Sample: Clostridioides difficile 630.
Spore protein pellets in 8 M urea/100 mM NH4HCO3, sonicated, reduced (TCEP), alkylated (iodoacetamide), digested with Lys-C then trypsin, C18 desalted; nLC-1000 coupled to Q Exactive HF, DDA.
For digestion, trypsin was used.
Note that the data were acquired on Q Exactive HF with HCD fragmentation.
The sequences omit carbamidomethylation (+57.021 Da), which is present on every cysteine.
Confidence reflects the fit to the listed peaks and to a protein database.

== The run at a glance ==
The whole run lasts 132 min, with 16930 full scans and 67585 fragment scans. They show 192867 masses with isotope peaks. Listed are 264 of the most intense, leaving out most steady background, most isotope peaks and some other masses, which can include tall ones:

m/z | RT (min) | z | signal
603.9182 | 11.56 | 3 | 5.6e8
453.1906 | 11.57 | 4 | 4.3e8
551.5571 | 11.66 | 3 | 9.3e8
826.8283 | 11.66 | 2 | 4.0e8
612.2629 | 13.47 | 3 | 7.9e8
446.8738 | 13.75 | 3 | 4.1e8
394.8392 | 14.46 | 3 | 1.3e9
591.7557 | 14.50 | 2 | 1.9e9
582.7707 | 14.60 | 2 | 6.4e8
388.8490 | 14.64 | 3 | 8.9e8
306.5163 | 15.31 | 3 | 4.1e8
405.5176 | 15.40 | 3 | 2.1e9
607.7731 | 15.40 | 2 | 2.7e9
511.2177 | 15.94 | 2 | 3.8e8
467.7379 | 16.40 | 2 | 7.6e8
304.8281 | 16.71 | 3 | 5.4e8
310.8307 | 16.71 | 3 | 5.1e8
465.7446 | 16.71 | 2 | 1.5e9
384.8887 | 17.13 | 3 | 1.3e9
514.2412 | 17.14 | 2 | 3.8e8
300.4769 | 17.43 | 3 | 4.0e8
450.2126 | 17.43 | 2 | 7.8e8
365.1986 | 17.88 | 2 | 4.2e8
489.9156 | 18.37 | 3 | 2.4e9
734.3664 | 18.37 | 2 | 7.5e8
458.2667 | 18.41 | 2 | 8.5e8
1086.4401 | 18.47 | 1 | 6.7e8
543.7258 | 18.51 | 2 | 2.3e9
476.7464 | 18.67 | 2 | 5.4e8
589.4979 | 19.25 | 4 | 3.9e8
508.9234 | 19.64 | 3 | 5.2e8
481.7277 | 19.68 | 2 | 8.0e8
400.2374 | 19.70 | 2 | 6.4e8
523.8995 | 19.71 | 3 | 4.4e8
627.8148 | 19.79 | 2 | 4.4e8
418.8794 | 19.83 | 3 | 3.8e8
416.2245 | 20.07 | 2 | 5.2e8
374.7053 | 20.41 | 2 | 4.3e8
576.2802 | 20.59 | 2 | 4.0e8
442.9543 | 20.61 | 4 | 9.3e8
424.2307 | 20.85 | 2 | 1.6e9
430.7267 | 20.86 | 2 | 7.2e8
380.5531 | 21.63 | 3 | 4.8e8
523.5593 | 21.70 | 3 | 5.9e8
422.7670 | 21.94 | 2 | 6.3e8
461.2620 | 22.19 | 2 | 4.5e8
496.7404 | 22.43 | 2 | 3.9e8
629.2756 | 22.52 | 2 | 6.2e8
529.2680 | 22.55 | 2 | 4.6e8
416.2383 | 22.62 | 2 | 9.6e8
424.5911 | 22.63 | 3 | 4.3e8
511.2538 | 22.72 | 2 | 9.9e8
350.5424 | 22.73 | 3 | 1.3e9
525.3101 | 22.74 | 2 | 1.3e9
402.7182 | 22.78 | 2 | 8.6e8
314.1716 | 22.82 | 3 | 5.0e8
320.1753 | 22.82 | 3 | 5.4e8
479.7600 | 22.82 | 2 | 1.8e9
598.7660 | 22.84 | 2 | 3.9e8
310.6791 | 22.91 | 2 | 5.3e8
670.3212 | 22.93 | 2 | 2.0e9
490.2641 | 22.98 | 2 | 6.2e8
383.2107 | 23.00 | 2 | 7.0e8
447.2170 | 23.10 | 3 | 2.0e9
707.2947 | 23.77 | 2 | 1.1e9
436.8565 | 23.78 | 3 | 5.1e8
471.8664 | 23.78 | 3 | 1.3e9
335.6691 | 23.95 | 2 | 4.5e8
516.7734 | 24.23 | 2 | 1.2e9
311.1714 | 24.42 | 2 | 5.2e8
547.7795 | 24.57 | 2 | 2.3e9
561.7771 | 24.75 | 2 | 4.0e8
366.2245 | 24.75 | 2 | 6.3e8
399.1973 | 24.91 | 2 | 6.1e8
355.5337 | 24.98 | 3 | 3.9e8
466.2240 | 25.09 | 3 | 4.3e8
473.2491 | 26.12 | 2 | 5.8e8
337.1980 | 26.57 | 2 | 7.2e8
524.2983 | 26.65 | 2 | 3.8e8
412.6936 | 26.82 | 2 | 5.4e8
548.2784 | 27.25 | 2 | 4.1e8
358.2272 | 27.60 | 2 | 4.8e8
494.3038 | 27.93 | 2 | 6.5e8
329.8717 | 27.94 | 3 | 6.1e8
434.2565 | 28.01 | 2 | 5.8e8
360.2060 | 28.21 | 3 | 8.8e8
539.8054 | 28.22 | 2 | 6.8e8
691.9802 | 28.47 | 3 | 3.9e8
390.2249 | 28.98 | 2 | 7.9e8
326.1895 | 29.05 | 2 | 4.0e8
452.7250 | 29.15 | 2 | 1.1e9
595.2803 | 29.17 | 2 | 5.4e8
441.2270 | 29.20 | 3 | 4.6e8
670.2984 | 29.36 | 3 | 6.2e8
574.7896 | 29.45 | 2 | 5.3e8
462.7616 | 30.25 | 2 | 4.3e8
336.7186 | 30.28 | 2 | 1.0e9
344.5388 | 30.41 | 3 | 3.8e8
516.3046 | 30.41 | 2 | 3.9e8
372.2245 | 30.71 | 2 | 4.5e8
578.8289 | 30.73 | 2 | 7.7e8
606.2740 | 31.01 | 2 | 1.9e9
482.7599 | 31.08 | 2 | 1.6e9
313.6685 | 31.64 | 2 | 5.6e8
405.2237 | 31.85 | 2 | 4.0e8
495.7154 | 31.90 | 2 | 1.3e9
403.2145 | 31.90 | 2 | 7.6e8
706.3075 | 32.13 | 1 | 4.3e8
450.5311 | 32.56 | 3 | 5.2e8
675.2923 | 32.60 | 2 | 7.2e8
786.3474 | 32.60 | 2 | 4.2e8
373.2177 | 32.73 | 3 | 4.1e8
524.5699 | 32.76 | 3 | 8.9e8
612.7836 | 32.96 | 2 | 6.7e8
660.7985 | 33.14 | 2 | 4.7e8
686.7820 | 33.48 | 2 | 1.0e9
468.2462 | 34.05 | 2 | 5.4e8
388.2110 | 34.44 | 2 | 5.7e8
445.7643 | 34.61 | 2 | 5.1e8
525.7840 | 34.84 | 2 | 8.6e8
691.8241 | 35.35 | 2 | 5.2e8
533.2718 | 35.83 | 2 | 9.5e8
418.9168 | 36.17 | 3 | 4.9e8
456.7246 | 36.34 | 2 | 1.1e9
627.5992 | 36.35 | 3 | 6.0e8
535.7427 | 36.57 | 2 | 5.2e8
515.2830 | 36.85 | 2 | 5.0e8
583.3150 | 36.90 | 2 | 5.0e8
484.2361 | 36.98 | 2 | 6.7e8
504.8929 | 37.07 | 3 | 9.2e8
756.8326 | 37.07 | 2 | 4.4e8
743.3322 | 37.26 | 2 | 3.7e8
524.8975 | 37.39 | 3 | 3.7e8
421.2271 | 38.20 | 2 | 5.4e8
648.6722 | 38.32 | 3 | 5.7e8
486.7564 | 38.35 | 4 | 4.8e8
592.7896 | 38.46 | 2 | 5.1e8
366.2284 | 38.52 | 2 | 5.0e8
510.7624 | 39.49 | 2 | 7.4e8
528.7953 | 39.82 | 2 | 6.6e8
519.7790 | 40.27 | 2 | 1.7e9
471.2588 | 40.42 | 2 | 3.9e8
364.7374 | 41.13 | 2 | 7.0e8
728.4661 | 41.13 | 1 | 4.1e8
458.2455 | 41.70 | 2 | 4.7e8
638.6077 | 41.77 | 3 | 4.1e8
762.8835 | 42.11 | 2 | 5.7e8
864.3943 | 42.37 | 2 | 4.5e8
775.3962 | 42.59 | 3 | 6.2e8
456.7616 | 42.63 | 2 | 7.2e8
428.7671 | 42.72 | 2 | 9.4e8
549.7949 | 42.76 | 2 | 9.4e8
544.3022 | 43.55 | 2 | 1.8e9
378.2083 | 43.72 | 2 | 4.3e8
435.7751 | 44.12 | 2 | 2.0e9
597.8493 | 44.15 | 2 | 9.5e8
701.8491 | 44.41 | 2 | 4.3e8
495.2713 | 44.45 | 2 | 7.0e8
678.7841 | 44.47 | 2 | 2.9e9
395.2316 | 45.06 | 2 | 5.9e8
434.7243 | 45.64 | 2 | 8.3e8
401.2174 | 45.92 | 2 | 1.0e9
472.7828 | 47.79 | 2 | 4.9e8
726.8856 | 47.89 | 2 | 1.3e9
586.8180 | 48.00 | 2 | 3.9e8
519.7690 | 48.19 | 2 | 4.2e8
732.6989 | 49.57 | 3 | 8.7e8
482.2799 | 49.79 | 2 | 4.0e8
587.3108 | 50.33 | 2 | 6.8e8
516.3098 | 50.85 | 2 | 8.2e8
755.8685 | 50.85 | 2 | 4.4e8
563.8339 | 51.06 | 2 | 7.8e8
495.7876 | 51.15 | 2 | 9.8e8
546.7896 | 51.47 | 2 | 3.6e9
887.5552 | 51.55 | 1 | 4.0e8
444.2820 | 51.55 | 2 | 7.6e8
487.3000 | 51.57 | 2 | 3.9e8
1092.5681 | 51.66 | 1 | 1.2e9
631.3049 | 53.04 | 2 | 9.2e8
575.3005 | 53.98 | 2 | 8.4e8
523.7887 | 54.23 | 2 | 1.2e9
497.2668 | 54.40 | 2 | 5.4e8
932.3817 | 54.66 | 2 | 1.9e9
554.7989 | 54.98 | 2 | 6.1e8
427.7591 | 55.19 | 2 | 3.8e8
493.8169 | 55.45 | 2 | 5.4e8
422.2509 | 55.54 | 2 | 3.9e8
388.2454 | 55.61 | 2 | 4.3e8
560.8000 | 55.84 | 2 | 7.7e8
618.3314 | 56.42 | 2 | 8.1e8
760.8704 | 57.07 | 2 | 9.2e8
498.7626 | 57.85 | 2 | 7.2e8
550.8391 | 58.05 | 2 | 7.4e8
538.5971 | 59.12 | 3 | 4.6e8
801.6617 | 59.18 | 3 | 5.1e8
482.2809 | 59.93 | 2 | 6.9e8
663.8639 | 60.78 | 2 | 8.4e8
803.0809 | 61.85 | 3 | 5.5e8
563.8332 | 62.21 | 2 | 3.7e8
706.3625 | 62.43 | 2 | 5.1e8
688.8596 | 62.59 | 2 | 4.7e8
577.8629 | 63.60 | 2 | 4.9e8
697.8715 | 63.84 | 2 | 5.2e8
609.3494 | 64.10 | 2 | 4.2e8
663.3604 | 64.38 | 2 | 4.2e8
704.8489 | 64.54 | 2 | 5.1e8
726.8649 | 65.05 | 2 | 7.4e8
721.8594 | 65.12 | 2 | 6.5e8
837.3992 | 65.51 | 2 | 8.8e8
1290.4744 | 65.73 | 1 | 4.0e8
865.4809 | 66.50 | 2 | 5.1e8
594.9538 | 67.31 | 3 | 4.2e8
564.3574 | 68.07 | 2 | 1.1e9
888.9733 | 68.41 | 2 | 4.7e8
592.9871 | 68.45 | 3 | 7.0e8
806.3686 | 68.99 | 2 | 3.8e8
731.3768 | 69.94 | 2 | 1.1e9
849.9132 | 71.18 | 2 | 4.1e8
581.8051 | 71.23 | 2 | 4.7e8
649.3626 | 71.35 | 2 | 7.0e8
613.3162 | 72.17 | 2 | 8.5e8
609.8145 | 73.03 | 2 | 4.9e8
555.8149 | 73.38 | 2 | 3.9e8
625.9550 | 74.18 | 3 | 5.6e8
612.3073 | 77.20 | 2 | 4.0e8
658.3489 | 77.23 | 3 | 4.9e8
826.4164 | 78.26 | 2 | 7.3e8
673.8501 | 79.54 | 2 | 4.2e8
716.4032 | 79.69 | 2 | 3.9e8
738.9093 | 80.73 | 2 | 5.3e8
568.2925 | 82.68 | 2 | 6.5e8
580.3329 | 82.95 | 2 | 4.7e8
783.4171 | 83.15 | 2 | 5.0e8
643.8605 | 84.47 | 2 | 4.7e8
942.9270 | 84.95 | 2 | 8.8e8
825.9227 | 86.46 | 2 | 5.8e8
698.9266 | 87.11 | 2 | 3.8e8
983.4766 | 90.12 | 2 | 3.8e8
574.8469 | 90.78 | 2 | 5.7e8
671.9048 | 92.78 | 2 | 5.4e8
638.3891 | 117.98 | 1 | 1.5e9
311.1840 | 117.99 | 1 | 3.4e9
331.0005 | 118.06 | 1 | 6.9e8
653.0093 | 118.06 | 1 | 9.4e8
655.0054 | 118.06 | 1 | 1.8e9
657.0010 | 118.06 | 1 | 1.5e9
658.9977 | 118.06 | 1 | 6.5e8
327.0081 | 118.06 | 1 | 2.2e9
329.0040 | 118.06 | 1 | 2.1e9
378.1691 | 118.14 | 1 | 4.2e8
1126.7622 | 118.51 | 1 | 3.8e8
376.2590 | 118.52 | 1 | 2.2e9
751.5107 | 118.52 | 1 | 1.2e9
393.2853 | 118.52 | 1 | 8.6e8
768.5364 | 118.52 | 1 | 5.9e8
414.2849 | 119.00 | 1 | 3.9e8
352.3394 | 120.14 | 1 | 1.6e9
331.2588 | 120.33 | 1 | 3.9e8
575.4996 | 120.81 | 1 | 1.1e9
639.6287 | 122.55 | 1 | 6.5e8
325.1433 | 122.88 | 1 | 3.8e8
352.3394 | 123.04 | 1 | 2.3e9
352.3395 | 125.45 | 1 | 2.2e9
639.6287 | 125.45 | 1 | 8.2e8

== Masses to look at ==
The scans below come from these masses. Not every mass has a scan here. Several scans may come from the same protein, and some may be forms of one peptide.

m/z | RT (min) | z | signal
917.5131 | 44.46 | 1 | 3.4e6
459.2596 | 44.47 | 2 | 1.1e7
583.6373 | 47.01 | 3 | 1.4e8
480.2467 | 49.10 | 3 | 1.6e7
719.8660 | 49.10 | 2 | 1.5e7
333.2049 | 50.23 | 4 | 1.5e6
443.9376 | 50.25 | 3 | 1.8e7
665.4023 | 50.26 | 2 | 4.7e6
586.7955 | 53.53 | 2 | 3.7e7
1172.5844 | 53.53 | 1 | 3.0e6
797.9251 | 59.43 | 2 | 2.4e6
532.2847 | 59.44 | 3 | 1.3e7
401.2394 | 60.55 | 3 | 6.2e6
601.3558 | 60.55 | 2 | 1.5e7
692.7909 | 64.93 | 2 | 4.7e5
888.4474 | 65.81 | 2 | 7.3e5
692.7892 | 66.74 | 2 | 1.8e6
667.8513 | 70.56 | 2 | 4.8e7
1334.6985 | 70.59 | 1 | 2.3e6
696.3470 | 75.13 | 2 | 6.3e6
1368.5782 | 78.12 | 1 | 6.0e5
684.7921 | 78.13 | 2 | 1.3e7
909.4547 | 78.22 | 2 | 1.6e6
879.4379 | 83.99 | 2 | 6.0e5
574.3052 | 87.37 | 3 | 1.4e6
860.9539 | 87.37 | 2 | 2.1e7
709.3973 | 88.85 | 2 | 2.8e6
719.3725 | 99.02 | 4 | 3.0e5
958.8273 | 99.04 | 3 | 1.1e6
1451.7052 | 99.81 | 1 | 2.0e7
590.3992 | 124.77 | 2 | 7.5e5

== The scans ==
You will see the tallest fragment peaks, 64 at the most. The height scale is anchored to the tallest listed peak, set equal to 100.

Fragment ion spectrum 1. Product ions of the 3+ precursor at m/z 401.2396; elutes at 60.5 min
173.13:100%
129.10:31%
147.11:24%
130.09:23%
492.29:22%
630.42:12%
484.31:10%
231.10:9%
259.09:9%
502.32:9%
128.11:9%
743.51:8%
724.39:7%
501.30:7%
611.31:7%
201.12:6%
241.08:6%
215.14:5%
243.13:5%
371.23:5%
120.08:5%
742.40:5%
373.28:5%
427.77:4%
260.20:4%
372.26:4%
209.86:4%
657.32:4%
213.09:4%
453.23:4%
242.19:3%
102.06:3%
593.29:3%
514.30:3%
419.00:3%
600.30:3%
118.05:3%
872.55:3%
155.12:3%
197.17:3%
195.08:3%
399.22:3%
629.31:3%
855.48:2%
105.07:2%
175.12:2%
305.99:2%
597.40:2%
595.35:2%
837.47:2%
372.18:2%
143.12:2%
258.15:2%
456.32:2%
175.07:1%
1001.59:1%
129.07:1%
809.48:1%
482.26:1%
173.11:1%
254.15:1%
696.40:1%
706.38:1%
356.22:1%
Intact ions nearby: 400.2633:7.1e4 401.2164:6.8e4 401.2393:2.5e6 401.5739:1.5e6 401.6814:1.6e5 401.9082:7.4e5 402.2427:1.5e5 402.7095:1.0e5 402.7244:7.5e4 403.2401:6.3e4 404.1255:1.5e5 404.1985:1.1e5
Assignment: SIEEIKELIK (very high, 99%)
Source protein: GTP cyclohydrolase 1 type 2 homolog (CD630_06720, Q189L6)
Peaks accounted for: imm E (102.06); y1-18 (129.10); y1-17 (130.09); y1 (147.11); a2 (173.13); b2 (201.12); int IE-28 (215.14); int EE-28 (231.10); int EE-18 (241.08); y2-18 (242.19); int IE (243.13); int KE (258.15); int EE (259.09); y2 (260.20); int ELI (356.22); int EIK (371.23); int IEE (372.18); y6^2+ (372.26); y3 (373.28); y7-18^2+ (427.77); y4-18 (484.31); y8-18^2+ (492.29); y8^2+ (501.30); y4 (502.32); y5 (630.42); y6 (743.51); y7 (872.55); y8 (1001.59)

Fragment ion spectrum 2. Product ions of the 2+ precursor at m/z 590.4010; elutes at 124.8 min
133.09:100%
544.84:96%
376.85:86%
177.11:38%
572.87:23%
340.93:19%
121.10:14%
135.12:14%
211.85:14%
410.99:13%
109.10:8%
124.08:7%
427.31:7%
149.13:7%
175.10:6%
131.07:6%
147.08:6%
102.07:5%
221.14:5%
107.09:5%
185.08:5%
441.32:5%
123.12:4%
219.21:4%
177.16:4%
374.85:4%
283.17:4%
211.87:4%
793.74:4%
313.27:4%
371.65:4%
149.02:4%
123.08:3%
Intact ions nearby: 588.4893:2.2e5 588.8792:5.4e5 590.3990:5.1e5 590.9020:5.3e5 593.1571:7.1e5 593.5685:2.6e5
Assignment: unidentified

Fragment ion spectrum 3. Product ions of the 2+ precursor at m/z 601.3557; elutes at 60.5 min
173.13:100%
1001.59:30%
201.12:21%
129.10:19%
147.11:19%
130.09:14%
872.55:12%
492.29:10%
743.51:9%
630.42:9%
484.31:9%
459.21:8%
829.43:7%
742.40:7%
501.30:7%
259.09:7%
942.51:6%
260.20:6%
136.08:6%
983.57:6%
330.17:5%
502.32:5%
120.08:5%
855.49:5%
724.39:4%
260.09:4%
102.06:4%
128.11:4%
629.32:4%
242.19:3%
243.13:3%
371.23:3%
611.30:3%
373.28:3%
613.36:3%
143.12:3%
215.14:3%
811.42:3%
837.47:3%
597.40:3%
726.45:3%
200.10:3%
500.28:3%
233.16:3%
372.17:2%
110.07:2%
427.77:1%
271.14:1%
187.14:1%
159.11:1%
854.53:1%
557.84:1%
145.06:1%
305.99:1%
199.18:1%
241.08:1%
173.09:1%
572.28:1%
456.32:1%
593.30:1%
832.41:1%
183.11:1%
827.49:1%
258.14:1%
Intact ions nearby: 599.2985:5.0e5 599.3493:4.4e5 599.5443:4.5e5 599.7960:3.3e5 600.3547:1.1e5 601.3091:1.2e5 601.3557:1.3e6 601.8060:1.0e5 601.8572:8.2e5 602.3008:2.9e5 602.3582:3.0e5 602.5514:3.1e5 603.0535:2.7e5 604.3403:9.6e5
The same neutral mass as scan 1, at another charge and at about the same time. Shared peaks include that scan's y2, y3, y4, y5, y6, y7, y8 and y8^2+.
Assignment: SIEEIKELIK (very high, 99%)
Source protein: GTP cyclohydrolase 1 type 2 homolog (CD630_06720, Q189L6)
Peaks accounted for: imm E (102.06); y1-18 (129.10); y1-17 (130.09); y1 (147.11); a2 (173.13); b2-18 (183.11); b2 (201.12); int IE-28 (215.14); int EE-18 (241.08); y2-18 (242.19); int IE (243.13); int KE (258.14); int EE (259.09); y2 (260.20); b3 (330.17); int EIK (371.23); int IEE (372.17); y3 (373.28); y7-18^2+ (427.77); b4 (459.21); y4-18 (484.31); y8-18^2+ (492.29); int EEIK (500.28); y8^2+ (501.30); y4 (502.32); y9^2+ (557.84); y5 (630.42); y6 (743.51); b7-18 (811.42); b7 (829.43); y7-18 (854.53); y7 (872.55); b8 (942.51); y8-18 (983.57); y8 (1001.59)

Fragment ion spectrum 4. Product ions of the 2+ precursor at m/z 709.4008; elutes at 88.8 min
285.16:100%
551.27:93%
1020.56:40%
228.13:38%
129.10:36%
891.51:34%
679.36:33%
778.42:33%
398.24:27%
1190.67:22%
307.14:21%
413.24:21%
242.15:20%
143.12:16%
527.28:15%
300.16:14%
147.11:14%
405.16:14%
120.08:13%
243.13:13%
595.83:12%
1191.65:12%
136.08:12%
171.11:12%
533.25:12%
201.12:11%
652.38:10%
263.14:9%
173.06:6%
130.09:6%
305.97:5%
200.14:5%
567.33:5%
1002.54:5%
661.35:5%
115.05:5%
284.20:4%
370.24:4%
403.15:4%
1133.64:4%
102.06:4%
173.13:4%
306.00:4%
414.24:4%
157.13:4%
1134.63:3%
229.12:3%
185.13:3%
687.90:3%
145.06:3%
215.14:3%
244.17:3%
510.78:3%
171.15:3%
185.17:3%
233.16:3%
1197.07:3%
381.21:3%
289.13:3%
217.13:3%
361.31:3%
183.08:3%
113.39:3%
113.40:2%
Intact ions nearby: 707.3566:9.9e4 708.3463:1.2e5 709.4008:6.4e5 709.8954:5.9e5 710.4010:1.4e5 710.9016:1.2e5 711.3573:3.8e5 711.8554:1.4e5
Assignment: (carb)-ALGLEIVKPFCK (high, 90%)
Source protein: GTP cyclohydrolase 1 type 2 homolog (CD630_06720, Q189L6)
Peaks accounted for: imm E (102.06); b1 (115.05); imm F (120.08); y1-18 (129.10); y1-17 (130.09); int LG-28 (143.12); y1 (147.11); int LG (171.11); a2 (200.14); int LE-28 (215.14); b2 (228.13); int LE (243.13); int LGL (284.20); b3 (285.16); y2-18 (289.13); int GLE (300.16); y2 (307.14); b4 (398.24); int PFC (405.16); int LGLE (413.24); y8^2+ (510.78); b5 (527.28); y4-18 (533.25); y4 (551.27); y9^2+ (567.33); y10^2+ (595.83); y11^2+ (652.38); y5 (679.36); y6 (778.42); y7 (891.51); y8-18 (1002.54); y8 (1020.56); y9 (1133.64); y10 (1190.67)

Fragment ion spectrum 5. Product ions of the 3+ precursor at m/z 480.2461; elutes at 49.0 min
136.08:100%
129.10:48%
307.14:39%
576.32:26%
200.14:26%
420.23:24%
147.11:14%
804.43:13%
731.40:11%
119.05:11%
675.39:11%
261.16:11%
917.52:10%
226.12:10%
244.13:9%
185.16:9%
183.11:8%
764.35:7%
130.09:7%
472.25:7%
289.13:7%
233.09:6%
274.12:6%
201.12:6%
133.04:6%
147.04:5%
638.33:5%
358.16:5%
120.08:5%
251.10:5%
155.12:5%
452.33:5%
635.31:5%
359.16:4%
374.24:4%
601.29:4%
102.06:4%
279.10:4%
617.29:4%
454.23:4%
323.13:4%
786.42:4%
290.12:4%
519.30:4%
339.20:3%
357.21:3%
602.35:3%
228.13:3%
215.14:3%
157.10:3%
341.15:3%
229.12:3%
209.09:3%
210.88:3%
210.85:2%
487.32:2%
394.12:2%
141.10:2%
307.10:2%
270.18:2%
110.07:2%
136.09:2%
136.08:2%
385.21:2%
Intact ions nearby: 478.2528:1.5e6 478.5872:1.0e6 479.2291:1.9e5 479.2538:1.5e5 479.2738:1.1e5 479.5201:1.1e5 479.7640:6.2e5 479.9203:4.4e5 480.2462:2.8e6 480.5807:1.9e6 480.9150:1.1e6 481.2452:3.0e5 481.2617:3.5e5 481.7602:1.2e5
Assignment: YDDKIEVGVICK (very high, 99%)
Source protein: GTP cyclohydrolase 1 type 2 homolog (CD630_06720, Q189L6)
Peaks accounted for: imm E (102.06); y1-18 (129.10); y1-17 (130.09); imm C(cam) (133.04); imm Y (136.08); y1 (147.11); int VG (157.10); int EV-28 (201.12); int EV (229.12); int DK (244.13); a2 (251.10); int GVI (270.18); int IC (274.12); b2 (279.10); y2-18 (289.13); y2-17 (290.12); y2 (307.14); int DKI (357.21); int DDK (359.16); int EVGV (385.21); b3 (394.12); y3 (420.23); y4 (519.30); y5 (576.32); b5-18 (617.29); b5 (635.31); y11^2+ (638.33); y6 (675.39); b6 (764.35); y7-18 (786.42); y7 (804.43); y8 (917.52)

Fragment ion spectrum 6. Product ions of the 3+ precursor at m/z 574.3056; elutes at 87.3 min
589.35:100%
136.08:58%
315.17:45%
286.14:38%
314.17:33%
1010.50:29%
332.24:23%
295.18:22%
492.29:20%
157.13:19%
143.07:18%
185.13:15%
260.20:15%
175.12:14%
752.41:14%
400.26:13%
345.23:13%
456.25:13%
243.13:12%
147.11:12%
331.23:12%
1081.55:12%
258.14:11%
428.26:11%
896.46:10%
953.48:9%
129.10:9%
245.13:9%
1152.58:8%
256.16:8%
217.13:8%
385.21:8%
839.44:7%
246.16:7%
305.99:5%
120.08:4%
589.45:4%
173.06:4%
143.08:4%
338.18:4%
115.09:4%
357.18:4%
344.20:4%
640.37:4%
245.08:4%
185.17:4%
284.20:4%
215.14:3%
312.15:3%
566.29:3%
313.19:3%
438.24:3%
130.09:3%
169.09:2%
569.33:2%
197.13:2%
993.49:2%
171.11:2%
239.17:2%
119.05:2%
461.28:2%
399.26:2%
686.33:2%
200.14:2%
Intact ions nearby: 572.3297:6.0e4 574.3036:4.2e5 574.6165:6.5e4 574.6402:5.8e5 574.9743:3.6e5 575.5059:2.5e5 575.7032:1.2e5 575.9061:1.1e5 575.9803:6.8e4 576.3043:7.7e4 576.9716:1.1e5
Assignment: DGLVAIAAGGGSYPFVAR (very high, 99%)
Source protein: GTP cyclohydrolase 1 type 2 homolog (CD630_06720, Q189L6)
Peaks accounted for: int AA-28 (115.09); imm F (120.08); imm Y (136.08); int AA (143.08); int AI-28 (157.13); int GL (171.11); b2 (173.06); y1 (175.12); int AI (185.13); int PF-28 (217.13); int PF (245.13); y2 (246.16); int AIA (256.16); a3 (258.14); int LVA (284.20); b3 (286.14); y5^2+ (295.18); int IAAG (313.19); int PFV (344.20); y3 (345.23); b4 (385.21); b5-18 (438.24); b5 (456.25); y4 (492.29); b6 (569.33); y5 (589.35); b7 (640.37); y6 (752.41); y7 (839.44); y8 (896.46); y9 (953.48); y10-17 (993.49); y10 (1010.50); y11 (1081.55); y12 (1152.58)

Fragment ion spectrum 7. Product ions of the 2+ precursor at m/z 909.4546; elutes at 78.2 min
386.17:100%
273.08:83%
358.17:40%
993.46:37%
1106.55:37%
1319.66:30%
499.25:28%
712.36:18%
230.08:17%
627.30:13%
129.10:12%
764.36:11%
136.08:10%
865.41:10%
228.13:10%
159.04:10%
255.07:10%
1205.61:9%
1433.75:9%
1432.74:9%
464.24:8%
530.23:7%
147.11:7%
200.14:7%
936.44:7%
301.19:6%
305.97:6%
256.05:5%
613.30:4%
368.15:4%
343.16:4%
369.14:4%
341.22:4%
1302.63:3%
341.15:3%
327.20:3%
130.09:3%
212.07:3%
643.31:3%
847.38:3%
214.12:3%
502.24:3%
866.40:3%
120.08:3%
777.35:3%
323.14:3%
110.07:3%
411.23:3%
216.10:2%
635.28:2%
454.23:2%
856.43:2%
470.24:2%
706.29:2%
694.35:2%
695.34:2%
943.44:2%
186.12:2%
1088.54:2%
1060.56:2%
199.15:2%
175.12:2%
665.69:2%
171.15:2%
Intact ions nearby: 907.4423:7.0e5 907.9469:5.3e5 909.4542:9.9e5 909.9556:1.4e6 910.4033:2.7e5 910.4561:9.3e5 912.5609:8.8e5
Assignment: (carb)-DNLINVIGATHYSTEK (high, 85%); another sequence or form (very low, 15%)
Source protein: GTP cyclohydrolase 1 type 2 homolog (CD630_06720, Q189L6)
Peaks accounted for: imm H (110.07); y1-18 (129.10); y1-17 (130.09); imm Y (136.08); y1 (147.11); b1 (159.04); int NV-28 (186.12); int NL-28 (200.14); int NV (214.12); int NL (228.13); b2-18 (255.07); b2-17 (256.05); b2 (273.08); int INV (327.20); int NLI (341.22); a3 (358.17); b3-18 (368.15); b3-17 (369.14); b3 (386.17); y4 (464.24); b4 (499.25); b5 (613.30); y5 (627.30); b6-18 (694.35); b6-17 (695.34); b6 (712.36); y6 (764.36); y7 (865.41); y8 (936.44); y9 (993.46); y10-18 (1088.54); y10 (1106.55); y11 (1205.61); y12-17 (1302.63); y12 (1319.66); y13 (1432.74)

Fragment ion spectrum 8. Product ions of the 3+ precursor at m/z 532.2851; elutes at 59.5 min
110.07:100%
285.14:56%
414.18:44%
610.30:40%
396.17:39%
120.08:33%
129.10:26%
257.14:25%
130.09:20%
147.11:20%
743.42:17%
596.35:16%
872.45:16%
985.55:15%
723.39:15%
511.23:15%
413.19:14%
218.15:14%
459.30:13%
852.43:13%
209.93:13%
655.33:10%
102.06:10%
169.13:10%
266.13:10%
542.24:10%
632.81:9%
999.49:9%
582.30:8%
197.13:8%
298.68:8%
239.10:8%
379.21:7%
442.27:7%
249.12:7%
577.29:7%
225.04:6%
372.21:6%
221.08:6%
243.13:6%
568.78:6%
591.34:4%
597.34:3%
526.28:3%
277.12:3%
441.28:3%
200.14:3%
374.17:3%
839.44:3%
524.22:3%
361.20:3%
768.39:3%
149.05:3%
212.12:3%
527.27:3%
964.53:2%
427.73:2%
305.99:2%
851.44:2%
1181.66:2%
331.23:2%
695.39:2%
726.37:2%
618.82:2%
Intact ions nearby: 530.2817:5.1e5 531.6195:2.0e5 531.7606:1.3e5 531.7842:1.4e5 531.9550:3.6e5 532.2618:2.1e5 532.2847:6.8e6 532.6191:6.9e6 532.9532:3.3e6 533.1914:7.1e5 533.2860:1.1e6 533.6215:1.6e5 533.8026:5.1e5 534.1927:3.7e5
Assignment: HFEPVLEFHQIAK (very high, 99%)
Source protein: GTP cyclohydrolase 1 type 2 homolog (CD630_06720, Q189L6)
Peaks accounted for: imm E (102.06); imm H (110.07); imm F (120.08); y1-18 (129.10); y1-17 (130.09); y1 (147.11); int PV-28 (169.13); int PV (197.13); y2-18 (200.14); y2 (218.15); int LE (243.13); int FE-28 (249.12); a2 (257.14); int HQ (266.13); int FE (277.12); b2 (285.14); y5^2+ (298.68); y3 (331.23); y6^2+ (372.21); int FEP (374.17); int HQI (379.21); b3-18 (396.17); int FHQ (413.19); b3 (414.18); y7-18^2+ (427.73); y4-18 (441.28); y4-17 (442.27); y4 (459.30); b4 (511.23); prec-18^3+ (526.28); int LEFH (527.27); int EFHQ (542.24); b9^2+ (568.78); a5 (582.30); y10^2+ (591.34); y5 (596.35); b5 (610.30); b10^2+ (632.81); a6 (695.39); b6 (723.39); y6 (743.42); b7 (852.43); y8 (985.55); b8 (999.49)

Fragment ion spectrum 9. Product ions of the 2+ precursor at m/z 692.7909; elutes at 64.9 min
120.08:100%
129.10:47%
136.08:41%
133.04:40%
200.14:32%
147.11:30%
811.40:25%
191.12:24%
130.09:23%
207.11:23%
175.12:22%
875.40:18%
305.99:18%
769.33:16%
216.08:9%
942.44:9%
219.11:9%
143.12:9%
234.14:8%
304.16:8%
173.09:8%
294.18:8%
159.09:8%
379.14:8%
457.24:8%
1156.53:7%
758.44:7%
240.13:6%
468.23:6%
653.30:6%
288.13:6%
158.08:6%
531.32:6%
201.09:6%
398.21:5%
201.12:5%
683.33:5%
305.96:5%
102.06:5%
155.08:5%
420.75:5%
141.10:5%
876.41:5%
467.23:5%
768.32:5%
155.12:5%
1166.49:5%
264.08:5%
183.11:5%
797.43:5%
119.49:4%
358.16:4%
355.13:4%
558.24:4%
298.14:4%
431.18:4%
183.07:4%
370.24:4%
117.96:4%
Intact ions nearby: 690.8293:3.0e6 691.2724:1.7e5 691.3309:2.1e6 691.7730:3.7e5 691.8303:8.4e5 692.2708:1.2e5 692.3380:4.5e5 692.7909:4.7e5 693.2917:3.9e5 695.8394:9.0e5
Assignment: FACMGM(ox)VDYFK (very high, 98%)
Source protein: GTP cyclohydrolase 1 type 2 homolog (CD630_06720, Q189L6)
Peaks accounted for: imm F (120.08); y1-18 (129.10); y1-17 (130.09); imm C(cam) (133.04); imm Y (136.08); y1 (147.11); a2 (191.12); b2 (219.11); y2 (294.18); b3 (379.14); y3 (457.24); y7-64 (811.40); y7 (875.40); y8-64 (942.44); y9 (1166.49)

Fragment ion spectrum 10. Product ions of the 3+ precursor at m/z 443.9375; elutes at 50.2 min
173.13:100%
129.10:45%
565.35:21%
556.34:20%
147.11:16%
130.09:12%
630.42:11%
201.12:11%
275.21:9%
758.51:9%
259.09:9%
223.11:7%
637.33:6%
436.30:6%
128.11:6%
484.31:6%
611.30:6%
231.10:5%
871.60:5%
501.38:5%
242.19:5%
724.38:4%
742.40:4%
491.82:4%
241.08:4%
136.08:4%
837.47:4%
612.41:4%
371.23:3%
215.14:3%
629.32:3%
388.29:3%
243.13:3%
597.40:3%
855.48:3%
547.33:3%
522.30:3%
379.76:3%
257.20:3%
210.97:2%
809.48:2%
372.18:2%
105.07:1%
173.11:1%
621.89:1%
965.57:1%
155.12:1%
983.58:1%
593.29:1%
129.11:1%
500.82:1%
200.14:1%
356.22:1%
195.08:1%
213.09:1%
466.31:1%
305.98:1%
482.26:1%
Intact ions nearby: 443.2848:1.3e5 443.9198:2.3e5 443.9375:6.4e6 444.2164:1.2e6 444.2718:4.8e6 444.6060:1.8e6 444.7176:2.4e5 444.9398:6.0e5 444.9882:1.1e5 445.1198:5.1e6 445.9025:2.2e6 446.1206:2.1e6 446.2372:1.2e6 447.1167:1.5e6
Against scan 1, the neutral mass is about 128.09 Da heavier. The peaks in common include scan 1's b2 and y1. Moved by the same mass: that scan's y2 to 388.29 (y3 here), y3 to 501.38 (y4 here), y4 to 630.42 (y5 here), y5 to 758.51 (y6 here), y6 to 871.60 (y7 here).
Assignment: SIEEIKELIKK (very high, 99%)
Source protein: GTP cyclohydrolase 1 type 2 homolog (CD630_06720, Q189L6)
Peaks accounted for: y1-18 (129.10); y1-17 (130.09); y1 (147.11); a2 (173.13); b2 (201.12); int IE-28 (215.14); int EE-28 (231.10); int EE-18 (241.08); int IK (242.19); int IE (243.13); y2-18 (257.20); int EE (259.09); y2 (275.21); int ELI (356.22); int EIK (371.23); int IEE (372.18); y6^2+ (379.76); y3 (388.29); y7^2+ (436.30); int IKEL (484.31); y8-18^2+ (491.82); y8^2+ (500.82); y4 (501.38); y9-18^2+ (556.34); y9^2+ (565.35); y5-18 (612.41); y10^2+ (621.89); y5 (630.42); y6 (758.51); y7 (871.60)

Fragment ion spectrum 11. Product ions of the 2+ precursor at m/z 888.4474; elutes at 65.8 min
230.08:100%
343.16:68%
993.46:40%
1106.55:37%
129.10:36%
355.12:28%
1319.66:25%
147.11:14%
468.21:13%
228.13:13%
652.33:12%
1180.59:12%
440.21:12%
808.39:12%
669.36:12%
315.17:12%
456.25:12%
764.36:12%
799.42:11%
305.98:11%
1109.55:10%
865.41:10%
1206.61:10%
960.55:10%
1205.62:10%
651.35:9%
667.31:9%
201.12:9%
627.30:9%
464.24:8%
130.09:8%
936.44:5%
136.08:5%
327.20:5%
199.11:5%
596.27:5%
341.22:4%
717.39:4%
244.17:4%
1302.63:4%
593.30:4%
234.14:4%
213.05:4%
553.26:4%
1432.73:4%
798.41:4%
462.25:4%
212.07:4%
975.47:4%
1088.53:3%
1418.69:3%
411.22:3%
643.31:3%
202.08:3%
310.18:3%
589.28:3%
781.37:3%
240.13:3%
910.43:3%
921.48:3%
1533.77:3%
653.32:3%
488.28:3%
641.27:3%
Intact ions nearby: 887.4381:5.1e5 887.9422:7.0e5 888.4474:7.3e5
Assignment: DNLINVIGATHYSTEK isolated at M+1 (high, 90%)
Source protein: GTP cyclohydrolase 1 type 2 homolog (CD630_06720, Q189L6)
Peaks accounted for: y1-18 (129.10); y1-17 (130.09); imm Y (136.08); y1 (147.11); a2 (202.08); b2-18 (212.07); b2-17 (213.05); int NL (228.13); b2 (230.08); a3 (315.17); int INV (327.20); int NLI (341.22); b3 (343.16); b4 (456.25); y4 (464.24); b5-17 (553.26); y5 (627.30); b6-18 (651.35); b6-17 (652.33); b6 (669.36); y6 (764.36); y7 (865.41); y8 (936.44); y9 (993.46); y10-18 (1088.53); y10 (1106.55); y11 (1205.62); y11 13C (1206.61); y12-17 (1302.63); y12 (1319.66)

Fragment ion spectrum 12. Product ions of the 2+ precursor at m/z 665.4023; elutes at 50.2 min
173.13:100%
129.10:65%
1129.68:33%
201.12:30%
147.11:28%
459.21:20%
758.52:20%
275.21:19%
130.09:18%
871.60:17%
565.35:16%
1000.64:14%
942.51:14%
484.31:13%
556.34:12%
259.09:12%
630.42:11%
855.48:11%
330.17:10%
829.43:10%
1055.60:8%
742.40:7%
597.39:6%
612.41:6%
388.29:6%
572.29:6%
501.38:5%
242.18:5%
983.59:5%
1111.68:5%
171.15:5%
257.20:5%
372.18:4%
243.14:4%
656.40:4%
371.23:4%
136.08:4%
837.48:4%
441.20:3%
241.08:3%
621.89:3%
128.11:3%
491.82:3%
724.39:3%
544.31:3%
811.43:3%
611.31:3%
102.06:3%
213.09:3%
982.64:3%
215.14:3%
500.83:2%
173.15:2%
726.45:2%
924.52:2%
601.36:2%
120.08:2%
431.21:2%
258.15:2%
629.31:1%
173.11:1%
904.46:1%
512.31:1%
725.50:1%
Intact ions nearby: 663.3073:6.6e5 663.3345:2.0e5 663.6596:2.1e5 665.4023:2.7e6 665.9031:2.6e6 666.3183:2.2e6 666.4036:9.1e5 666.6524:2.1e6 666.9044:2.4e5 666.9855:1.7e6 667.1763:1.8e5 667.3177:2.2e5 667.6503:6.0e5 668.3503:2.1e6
Same neutral mass as scan 10, at another charge and at about the same time. The peaks in common include scan 10's y2, y3, y4, y5, y6, y7, y8^2+ and y9^2+.
Assignment: SIEEIKELIKK (very high, 99%)
Source protein: GTP cyclohydrolase 1 type 2 homolog (CD630_06720, Q189L6)
Peaks accounted for: imm E (102.06); y1-18 (129.10); y1-17 (130.09); y1 (147.11); a2 (173.13); b2 (201.12); int IE-28 (215.14); int EE-18 (241.08); int IK (242.18); int IE (243.14); y2-18 (257.20); int KE (258.15); int EE (259.09); y2 (275.21); b3 (330.17); int EIK (371.23); y3 (388.29); a4 (431.21); b4-18 (441.20); b4 (459.21); int IKEL (484.31); y8-18^2+ (491.82); y8^2+ (500.83); y4 (501.38); y9-18^2+ (556.34); y9^2+ (565.35); b5 (572.29); y5-18 (612.41); y5 (630.42); prec-18^2+ (656.40); y6 (758.52); b7 (829.43); y7 (871.60); b8 (942.51); y8 (1000.64); b9 (1055.60); y9-18 (1111.68); y9 (1129.68)

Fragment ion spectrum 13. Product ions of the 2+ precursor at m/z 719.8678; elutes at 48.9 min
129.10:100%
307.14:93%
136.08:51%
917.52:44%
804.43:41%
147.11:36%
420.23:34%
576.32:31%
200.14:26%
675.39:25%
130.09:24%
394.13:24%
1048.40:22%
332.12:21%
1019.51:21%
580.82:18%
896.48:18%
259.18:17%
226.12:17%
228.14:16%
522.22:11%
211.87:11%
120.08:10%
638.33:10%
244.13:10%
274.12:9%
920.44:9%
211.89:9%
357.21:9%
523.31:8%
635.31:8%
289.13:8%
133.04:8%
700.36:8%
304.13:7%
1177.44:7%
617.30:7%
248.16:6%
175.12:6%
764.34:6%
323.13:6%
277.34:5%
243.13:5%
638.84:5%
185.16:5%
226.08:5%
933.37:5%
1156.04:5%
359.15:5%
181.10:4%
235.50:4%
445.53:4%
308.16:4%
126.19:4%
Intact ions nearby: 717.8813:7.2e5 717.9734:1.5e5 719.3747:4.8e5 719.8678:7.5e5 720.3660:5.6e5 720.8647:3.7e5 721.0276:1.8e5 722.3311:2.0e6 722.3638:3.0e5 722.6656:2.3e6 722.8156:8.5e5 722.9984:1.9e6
Same neutral mass as scan 5, in a different charge state and at about the same time. Shared peaks include scan 5's y1, y2, y3, y5, y6, y7, y8 and y11^2+.
Assignment: YDDKIEVGVICK (very high, 99%)
Source protein: GTP cyclohydrolase 1 type 2 homolog (CD630_06720, Q189L6)
Peaks accounted for: y1-18 (129.10); y1-17 (130.09); imm C(cam) (133.04); imm Y (136.08); y1 (147.11); int IE (243.13); int DK (244.13); int IC (274.12); y2-18 (289.13); y2 (307.14); int DKI (357.21); int DDK (359.15); b3 (394.13); y3 (420.23); b4 (522.22); y9^2+ (523.31); y5 (576.32); y10^2+ (580.82); b5-18 (617.30); b5 (635.31); y11^2+ (638.33); y6 (675.39); b6 (764.34); y7 (804.43); y8 (917.52); b8 (920.44); b9 (1019.51)

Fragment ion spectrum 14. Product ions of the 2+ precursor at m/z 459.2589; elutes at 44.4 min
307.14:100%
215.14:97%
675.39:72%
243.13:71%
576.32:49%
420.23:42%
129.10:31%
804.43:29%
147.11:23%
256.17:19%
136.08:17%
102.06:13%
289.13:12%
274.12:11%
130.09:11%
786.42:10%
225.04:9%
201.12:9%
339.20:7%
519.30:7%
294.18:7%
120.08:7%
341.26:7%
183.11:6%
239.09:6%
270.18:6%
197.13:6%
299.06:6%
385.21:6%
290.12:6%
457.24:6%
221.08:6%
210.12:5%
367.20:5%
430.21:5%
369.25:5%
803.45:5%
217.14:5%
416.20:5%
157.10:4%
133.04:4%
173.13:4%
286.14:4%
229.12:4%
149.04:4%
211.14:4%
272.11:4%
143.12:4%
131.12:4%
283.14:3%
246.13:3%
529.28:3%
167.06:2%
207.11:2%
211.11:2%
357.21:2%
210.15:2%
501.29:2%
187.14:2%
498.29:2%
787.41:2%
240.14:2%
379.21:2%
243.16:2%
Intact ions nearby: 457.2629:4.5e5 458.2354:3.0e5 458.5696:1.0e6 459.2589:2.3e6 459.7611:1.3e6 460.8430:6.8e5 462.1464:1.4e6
Compared with scan 5, the neutral mass is about 521.21 Da lighter. Recurring here: scan 5's y1, y2, y3, y4, y5, y6 and y7. Shifted by that mass: scan 5's b6 to 243.13 (b2 here).
Assignment: IEVGVICK (very high, 99%)
Source protein: GTP cyclohydrolase 1 type 2 homolog (CD630_06720, Q189L6)
Peaks accounted for: imm E (102.06); y1-18 (129.10); y1-17 (130.09); imm C(cam) (133.04); y1 (147.11); int VG (157.10); int EV-28 (201.12); int EV-18 (211.11); a2 (215.14); int EV (229.12); b2 (243.13); int IC-28 (246.13); int VGV (256.17); int GVI (270.18); int IC (274.12); int EVG (286.14); y2-18 (289.13); y2-17 (290.12); y2 (307.14); int VGVI (369.25); int EVGV (385.21); y3 (420.23); int GVIC (430.21); b5 (498.29); y4-18 (501.29); y4 (519.30); y5 (576.32); y6 (675.39); y7-18 (786.42); y7 (804.43)

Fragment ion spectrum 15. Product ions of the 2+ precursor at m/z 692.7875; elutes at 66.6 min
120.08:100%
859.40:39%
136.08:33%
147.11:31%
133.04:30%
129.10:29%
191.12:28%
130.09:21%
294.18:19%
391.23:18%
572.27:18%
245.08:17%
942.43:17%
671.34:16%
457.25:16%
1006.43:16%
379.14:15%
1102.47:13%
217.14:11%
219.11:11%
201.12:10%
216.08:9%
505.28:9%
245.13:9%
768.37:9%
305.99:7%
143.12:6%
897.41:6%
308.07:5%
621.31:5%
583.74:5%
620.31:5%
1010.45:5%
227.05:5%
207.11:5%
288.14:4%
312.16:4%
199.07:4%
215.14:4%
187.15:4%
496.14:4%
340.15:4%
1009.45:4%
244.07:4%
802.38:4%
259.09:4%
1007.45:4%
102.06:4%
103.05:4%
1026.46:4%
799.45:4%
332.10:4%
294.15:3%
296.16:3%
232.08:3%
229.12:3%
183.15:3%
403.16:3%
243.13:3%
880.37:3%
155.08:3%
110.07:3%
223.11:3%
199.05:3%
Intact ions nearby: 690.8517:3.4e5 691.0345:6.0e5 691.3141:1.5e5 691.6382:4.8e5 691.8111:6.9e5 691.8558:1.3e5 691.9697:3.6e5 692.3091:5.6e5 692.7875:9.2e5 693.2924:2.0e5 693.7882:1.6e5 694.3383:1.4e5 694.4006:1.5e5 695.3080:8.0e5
The same precursor as scan 9, but 2 min later. A modification may sit on another residue here, which would move the fragments between the two sites. The peaks in common include that scan's b2, b3, y1, y2 and y3.
Assignment: FACM(ox)GMVDYFK (very high, 99%)
Source protein: GTP cyclohydrolase 1 type 2 homolog (CD630_06720, Q189L6)
Peaks accounted for: imm F (120.08); y1-18 (129.10); y1-17 (130.09); imm C(cam) (133.04); imm Y (136.08); y1 (147.11); a2 (191.12); b2 (219.11); int AC (232.08); int GMV (288.14); y2 (294.18); int CM(ox) (308.07); b3 (379.14); int GMVD (403.16); y3 (457.25); int CM(ox)GM (496.14); y4 (572.27); y9^2+ (583.74); y5 (671.34); y6 (802.38); y7 (859.40); y8 (1006.43); y9-64 (1102.47)

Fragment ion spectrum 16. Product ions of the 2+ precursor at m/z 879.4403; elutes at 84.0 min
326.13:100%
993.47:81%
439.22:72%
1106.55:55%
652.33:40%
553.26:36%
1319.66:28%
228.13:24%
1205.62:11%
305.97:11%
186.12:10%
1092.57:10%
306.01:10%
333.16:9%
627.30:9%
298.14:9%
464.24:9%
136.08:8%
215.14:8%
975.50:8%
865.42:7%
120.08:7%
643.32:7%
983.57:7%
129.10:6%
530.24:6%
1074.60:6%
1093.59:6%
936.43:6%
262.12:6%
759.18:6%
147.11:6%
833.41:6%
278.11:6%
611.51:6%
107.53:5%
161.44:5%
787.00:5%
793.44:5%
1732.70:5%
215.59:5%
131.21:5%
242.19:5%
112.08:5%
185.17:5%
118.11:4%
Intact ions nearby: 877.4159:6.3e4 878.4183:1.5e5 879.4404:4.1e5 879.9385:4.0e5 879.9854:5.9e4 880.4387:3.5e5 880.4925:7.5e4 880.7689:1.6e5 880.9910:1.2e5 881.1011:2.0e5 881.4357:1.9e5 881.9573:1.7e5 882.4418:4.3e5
Relative to scan 7, this peptide measures about 60.03 Da lighter. The peaks in common include that scan's y1, y4, y5, y7, y9, y10, y11 and y12. Moved by the same mass: that scan's b3 to 326.13, b4 to 439.22, b5 to 553.26, b6 to 652.33.
Assignment: DN(-nh3)LINVIGATHYSTEK (moderate, 70%); another sequence or form (very low, 30%)
Source protein: GTP cyclohydrolase 1 type 2 homolog (CD630_06720, Q189L6), if the peptide is right
Peaks accounted for: y1-18 (129.10); imm Y (136.08); y1 (147.11); int IN (228.13); a3 (298.14); b3 (326.13); b4 (439.22); y4 (464.24); b5 (553.26); y5 (627.30); b6 (652.33); y7 (865.42); y9 (993.47); y10 (1106.55); y11 (1205.62); y12 (1319.66)

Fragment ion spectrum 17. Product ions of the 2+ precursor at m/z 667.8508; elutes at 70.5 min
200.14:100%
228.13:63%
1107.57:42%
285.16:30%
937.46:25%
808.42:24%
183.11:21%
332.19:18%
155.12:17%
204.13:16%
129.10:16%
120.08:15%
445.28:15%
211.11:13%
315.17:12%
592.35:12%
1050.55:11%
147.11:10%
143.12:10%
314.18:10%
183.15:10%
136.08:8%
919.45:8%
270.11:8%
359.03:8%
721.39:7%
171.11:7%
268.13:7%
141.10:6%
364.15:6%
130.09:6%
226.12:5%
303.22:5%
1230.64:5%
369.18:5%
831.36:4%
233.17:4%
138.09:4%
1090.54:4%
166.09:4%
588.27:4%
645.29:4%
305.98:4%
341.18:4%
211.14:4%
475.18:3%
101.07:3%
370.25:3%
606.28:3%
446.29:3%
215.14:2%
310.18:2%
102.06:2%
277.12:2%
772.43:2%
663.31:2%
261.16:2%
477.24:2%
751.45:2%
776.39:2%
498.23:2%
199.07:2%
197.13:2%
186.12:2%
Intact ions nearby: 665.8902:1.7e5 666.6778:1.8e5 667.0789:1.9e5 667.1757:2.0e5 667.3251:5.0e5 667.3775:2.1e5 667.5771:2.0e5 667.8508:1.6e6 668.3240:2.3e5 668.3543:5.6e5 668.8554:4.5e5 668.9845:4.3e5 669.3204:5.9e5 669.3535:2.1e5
Assignment: NLGLESEFLQGK (very high, 99%)
Source protein: GTP cyclohydrolase 1 type 2 homolog (CD630_06720, Q189L6)
Peaks accounted for: imm Q (101.07); imm E (102.06); imm F (120.08); y1-18 (129.10); y1-17 (130.09); int LG-28 (143.12); y1 (147.11); int LG (171.11); y2-18 (186.12); a2 (200.14); y2 (204.13); b2-17 (211.11); b2 (228.13); int FL-28 (233.17); int FL (261.16); b3-17 (268.13); int EF (277.12); b3 (285.16); y3-18 (314.18); y3-17 (315.17); y3 (332.19); int SEF (364.15); y4 (445.28); int SEFL (477.24); y5 (592.35); y6 (721.39); y7 (808.42); y8-18 (919.45); y8 (937.46); y9 (1050.55); y10-17 (1090.54); y10 (1107.57)

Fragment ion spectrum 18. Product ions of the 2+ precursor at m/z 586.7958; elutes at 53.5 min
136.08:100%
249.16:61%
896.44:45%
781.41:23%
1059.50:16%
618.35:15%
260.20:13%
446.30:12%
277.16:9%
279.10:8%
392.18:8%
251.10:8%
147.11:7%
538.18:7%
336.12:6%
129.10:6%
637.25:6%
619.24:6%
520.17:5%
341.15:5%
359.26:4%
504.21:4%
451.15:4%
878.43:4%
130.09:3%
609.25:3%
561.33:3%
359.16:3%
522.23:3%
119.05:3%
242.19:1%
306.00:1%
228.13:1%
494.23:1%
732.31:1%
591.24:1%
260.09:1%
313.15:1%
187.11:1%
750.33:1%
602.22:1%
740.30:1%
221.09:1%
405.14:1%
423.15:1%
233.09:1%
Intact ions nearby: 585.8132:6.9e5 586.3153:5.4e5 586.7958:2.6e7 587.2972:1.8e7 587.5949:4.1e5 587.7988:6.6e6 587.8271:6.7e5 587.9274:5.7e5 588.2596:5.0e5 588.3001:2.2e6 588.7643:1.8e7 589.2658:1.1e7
Assignment: LYDYGDSVLK (very high, 99%)
Source protein: GTP cyclohydrolase 1 type 2 homolog (CD630_06720, Q189L6)
Peaks accounted for: y1-18 (129.10); y1-17 (130.09); imm Y (136.08); y1 (147.11); int SV (187.11); int YG (221.09); y2-18 (242.19); a2 (249.16); int YD-28 (251.10); int GDS (260.09); y2 (260.20); b2 (277.16); int YD (279.10); int DYG (336.12); int GDSV (359.16); y3 (359.26); b3 (392.18); int YGDS (423.15); y4 (446.30); int DYGD (451.15); y5 (561.33); y6 (618.35); y7 (781.41); y8-18 (878.43); y8 (896.44); y9 (1059.50)

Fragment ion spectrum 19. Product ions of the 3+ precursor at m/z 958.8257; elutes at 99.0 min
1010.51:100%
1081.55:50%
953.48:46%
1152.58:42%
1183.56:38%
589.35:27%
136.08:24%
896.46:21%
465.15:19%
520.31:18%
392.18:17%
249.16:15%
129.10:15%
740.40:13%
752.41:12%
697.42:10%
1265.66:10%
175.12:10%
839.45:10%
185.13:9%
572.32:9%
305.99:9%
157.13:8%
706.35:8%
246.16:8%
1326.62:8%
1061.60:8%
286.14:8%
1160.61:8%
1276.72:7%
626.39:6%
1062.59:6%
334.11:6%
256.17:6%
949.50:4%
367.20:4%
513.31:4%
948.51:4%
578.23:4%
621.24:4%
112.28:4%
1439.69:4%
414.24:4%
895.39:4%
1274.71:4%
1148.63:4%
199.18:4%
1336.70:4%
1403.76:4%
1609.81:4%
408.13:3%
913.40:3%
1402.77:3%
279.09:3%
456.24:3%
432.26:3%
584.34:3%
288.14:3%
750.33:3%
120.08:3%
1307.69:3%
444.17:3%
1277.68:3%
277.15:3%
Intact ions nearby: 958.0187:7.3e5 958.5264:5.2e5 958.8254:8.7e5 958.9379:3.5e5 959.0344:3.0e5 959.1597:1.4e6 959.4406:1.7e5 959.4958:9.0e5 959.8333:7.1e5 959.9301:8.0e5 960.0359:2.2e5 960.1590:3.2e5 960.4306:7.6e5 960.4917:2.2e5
Relative to scan 6, the neutral mass is about 1153.56 Da heavier. The peaks in common include that scan's y5, y6, y7, y8, y9, y10, y11 and y12. Moved by the same mass: that scan's b2 to 1326.62 (b12 here), b3 to 1439.69 (b13 here), b5 to 1609.81 (b15 here).
Assignment: LYDYGDSVLKDGLVAIAAGGGSYPFVAR (very high, 99%)
Source protein: GTP cyclohydrolase 1 type 2 homolog (CD630_06720, Q189L6)
Peaks accounted for: imm F (120.08); imm Y (136.08); int AI-28 (157.13); y1 (175.12); int AI (185.13); y2 (246.16); a2 (249.16); int AIA (256.17); b2 (277.15); int DGL (286.14); b3 (392.18); int LKDG (414.24); y5-17 (572.32); y5 (589.35); y6 (752.41); y7 (839.45); b8-18 (895.39); y8 (896.46); b8 (913.40); y9 (953.48); y10 (1010.51); y11 (1081.55); y12 (1152.58); y24^2+ (1160.61); y13 (1265.66); b12 (1326.62); y14 (1336.70); b13 (1439.69); b15 (1609.81)

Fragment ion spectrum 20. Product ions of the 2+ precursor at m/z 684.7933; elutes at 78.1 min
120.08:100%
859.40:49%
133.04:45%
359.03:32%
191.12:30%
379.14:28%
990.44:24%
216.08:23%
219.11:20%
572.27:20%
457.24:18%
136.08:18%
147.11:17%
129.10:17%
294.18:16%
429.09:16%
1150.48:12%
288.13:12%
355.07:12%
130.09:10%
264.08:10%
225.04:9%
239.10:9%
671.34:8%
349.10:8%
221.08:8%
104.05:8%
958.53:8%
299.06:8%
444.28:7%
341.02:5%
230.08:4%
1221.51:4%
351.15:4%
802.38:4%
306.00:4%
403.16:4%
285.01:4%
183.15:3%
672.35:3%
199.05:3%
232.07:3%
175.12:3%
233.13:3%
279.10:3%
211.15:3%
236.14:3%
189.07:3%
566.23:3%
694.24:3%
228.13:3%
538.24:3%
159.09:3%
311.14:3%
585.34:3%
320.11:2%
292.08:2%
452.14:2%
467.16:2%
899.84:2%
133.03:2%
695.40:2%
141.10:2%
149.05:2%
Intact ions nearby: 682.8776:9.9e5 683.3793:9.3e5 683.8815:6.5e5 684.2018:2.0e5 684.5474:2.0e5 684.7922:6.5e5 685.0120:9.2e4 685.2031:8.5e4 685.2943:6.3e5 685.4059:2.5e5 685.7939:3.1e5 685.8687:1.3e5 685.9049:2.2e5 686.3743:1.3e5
Relative to scan 15, this peptide measures about 15.99 Da lighter. Recurring here: scan 15's b3, y1, y2, y3, y4, y5, y6 and y7. Shifted by that mass: scan 15's y8 to 990.44.
Assignment: FACMGMVDYFK (very high, 99%)
Source protein: GTP cyclohydrolase 1 type 2 homolog (CD630_06720, Q189L6)
Peaks accounted for: imm M (104.05); imm F (120.08); y1-18 (129.10); y1-17 (130.09); imm C(cam) (133.04); imm Y (136.08); y1 (147.11); int MG (189.07); a2 (191.12); b2 (219.11); int AC (232.07); int CM-28 (264.08); int DY (279.10); int CM (292.08); y2 (294.18); int YF (311.14); int MGM (320.11); int CMG (349.10); a3 (351.15); b3 (379.14); int GMVD (403.16); y3 (457.24); y4 (572.27); y5 (671.34); y6 (802.38); y7 (859.40); y8 (990.44); y9 (1150.48); y10 (1221.51)

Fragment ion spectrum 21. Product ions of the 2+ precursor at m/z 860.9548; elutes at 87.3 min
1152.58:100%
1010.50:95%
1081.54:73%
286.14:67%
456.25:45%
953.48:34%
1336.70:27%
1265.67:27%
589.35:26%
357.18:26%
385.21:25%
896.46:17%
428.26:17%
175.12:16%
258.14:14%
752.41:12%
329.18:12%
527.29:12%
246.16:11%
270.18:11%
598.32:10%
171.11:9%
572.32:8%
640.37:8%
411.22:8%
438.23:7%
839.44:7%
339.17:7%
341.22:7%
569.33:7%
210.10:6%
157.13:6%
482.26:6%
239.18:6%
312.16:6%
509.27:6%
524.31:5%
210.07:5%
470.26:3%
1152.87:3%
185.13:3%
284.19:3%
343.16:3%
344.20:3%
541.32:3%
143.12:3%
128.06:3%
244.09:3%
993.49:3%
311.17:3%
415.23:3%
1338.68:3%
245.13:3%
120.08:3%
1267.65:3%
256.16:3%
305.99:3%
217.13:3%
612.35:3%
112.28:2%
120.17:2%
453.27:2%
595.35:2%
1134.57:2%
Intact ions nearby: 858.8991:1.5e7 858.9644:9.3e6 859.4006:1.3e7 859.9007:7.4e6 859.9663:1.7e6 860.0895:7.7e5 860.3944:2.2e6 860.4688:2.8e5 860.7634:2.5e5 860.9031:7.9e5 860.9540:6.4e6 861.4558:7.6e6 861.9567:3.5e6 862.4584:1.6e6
The same neutral mass as scan 6, at another charge and at about the same time. Shared peaks include that scan's y5, y6, y7, y8, y9, y10, y11 and y12.
Assignment: DGLVAIAAGGGSYPFVAR (very high, 99%)
Source protein: GTP cyclohydrolase 1 type 2 homolog (CD630_06720, Q189L6)
Peaks accounted for: imm F (120.08); int GL-28 (143.12); int AI-28 (157.13); int GL (171.11); y1 (175.12); int AI (185.13); int PF-28 (217.13); int PF (245.13); y2 (246.16); int AIA (256.16); a3 (258.14); int GLV (270.18); int LVA (284.19); b3 (286.14); int GLVA (341.22); int PFV (344.20); b4 (385.21); int PFVA (415.23); b5-18 (438.23); b5 (456.25); b6 (569.33); y5-17 (572.32); y5 (589.35); b7 (640.37); y6 (752.41); y7 (839.44); y8 (896.46); y9 (953.48); y10-17 (993.49); y10 (1010.50); y11 (1081.54); y12-18 (1134.57); y12 (1152.58); y13 (1265.67); y14 (1336.70)

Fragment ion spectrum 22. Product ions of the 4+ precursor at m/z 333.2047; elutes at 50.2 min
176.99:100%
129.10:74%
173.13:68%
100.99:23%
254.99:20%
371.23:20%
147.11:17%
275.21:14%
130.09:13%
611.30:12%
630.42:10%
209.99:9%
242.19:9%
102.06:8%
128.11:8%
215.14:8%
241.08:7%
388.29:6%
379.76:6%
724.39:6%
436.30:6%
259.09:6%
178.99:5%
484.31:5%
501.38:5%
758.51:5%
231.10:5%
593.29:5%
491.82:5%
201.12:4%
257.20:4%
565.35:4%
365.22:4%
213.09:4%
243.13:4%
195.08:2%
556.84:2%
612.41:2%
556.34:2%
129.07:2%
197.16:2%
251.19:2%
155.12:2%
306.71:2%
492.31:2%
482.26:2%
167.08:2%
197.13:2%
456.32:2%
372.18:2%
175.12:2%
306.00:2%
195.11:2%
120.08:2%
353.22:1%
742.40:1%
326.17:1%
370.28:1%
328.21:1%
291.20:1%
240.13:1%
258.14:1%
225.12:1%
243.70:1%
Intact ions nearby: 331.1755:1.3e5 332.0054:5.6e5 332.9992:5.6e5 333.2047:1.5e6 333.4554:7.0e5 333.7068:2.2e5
The same neutral mass as scan 12, in a different charge state and at about the same time. Shared peaks include that scan's b2, y1, y2, y3, y4, y5, y6 and y9^2+.
Assignment: SIEEIKELIKK (very high, 99%)
Source protein: GTP cyclohydrolase 1 type 2 homolog (CD630_06720, Q189L6)
Peaks accounted for: imm E (102.06); y1-18 (129.10); y1-17 (130.09); y1 (147.11); a2 (173.13); b2 (201.12); y4^2+ (251.19); y2-18 (257.20); y2 (275.21); y7^3+ (291.20); y5-18^2+ (306.71); int EIK-18 (353.22); y3-18 (370.28); int EIK (371.23); int IEE (372.18); y6^2+ (379.76); y3 (388.29); y7^2+ (436.30); int IKEL (484.31); y8-18^2+ (491.82); y8-17^2+ (492.31); y4 (501.38); y9-18^2+ (556.34); y9-18^2+ 13C (556.84); y9^2+ (565.35); y5-18 (612.41); y5 (630.42); y6 (758.51)

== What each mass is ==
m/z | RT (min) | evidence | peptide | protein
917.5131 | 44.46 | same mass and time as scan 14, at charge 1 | IEVGVICK | GTP cyclohydrolase 1 type 2 homolog (Q189L6)
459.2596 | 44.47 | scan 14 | IEVGVICK | GTP cyclohydrolase 1 type 2 homolog (Q189L6)
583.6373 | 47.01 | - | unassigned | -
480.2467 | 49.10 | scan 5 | YDDKIEVGVICK | GTP cyclohydrolase 1 type 2 homolog (Q189L6)
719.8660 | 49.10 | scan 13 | YDDKIEVGVICK | GTP cyclohydrolase 1 type 2 homolog (Q189L6)
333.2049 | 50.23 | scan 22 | SIEEIKELIKK | GTP cyclohydrolase 1 type 2 homolog (Q189L6)
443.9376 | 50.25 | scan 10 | SIEEIKELIKK | GTP cyclohydrolase 1 type 2 homolog (Q189L6)
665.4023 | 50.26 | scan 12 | SIEEIKELIKK | GTP cyclohydrolase 1 type 2 homolog (Q189L6)
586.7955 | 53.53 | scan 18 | LYDYGDSVLK | GTP cyclohydrolase 1 type 2 homolog (Q189L6)
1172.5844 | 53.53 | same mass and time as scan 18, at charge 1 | LYDYGDSVLK | GTP cyclohydrolase 1 type 2 homolog (Q189L6)
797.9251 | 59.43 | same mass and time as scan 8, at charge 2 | HFEPVLEFHQIAK | GTP cyclohydrolase 1 type 2 homolog (Q189L6)
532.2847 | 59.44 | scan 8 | HFEPVLEFHQIAK | GTP cyclohydrolase 1 type 2 homolog (Q189L6)
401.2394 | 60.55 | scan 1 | SIEEIKELIK | GTP cyclohydrolase 1 type 2 homolog (Q189L6)
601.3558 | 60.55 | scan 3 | SIEEIKELIK | GTP cyclohydrolase 1 type 2 homolog (Q189L6)
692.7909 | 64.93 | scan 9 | FACMGM(ox)VDYFK | GTP cyclohydrolase 1 type 2 homolog (Q189L6)
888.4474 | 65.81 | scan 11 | DNLINVIGATHYSTEK isolated at M+1 | GTP cyclohydrolase 1 type 2 homolog (Q189L6)
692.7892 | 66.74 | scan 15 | FACM(ox)GMVDYFK | GTP cyclohydrolase 1 type 2 homolog (Q189L6)
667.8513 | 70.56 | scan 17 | NLGLESEFLQGK | GTP cyclohydrolase 1 type 2 homolog (Q189L6)
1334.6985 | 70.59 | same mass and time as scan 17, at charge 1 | NLGLESEFLQGK | GTP cyclohydrolase 1 type 2 homolog (Q189L6)
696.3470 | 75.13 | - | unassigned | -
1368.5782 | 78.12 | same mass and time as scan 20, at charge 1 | FACMGMVDYFK | GTP cyclohydrolase 1 type 2 homolog (Q189L6)
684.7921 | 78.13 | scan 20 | FACMGMVDYFK | GTP cyclohydrolase 1 type 2 homolog (Q189L6)
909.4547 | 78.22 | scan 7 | (carb)-DNLINVIGATHYSTEK | GTP cyclohydrolase 1 type 2 homolog (Q189L6)
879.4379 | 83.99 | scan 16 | DN(-nh3)LINVIGATHYSTEK (uncertain) | GTP cyclohydrolase 1 type 2 homolog (Q189L6), if the peptide is right
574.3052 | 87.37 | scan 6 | DGLVAIAAGGGSYPFVAR | GTP cyclohydrolase 1 type 2 homolog (Q189L6)
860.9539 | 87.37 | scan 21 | DGLVAIAAGGGSYPFVAR | GTP cyclohydrolase 1 type 2 homolog (Q189L6)
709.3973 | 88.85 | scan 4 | (carb)-ALGLEIVKPFCK | GTP cyclohydrolase 1 type 2 homolog (Q189L6)
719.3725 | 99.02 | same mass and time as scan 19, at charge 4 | LYDYGDSVLKDGLVAIAAGGGSYPFVAR | GTP cyclohydrolase 1 type 2 homolog (Q189L6)
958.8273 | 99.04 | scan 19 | LYDYGDSVLKDGLVAIAAGGGSYPFVAR | GTP cyclohydrolase 1 type 2 homolog (Q189L6)
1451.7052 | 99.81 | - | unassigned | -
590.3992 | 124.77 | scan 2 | unassigned | -

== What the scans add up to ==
- Scans 1, 3, 4, 5, 6, 7, 8, 9, 10, 11, 12, 13, 14, 15, 17, 18, 19, 20, 21 and 22: 12 peptides of GTP cyclohydrolase 1 type 2 homolog (CD630_06720, Q189L6). These scans cover residues 111-134, 139-149, 157-184 and 204-255 of its 261 residues. Scan 16 may belong here too.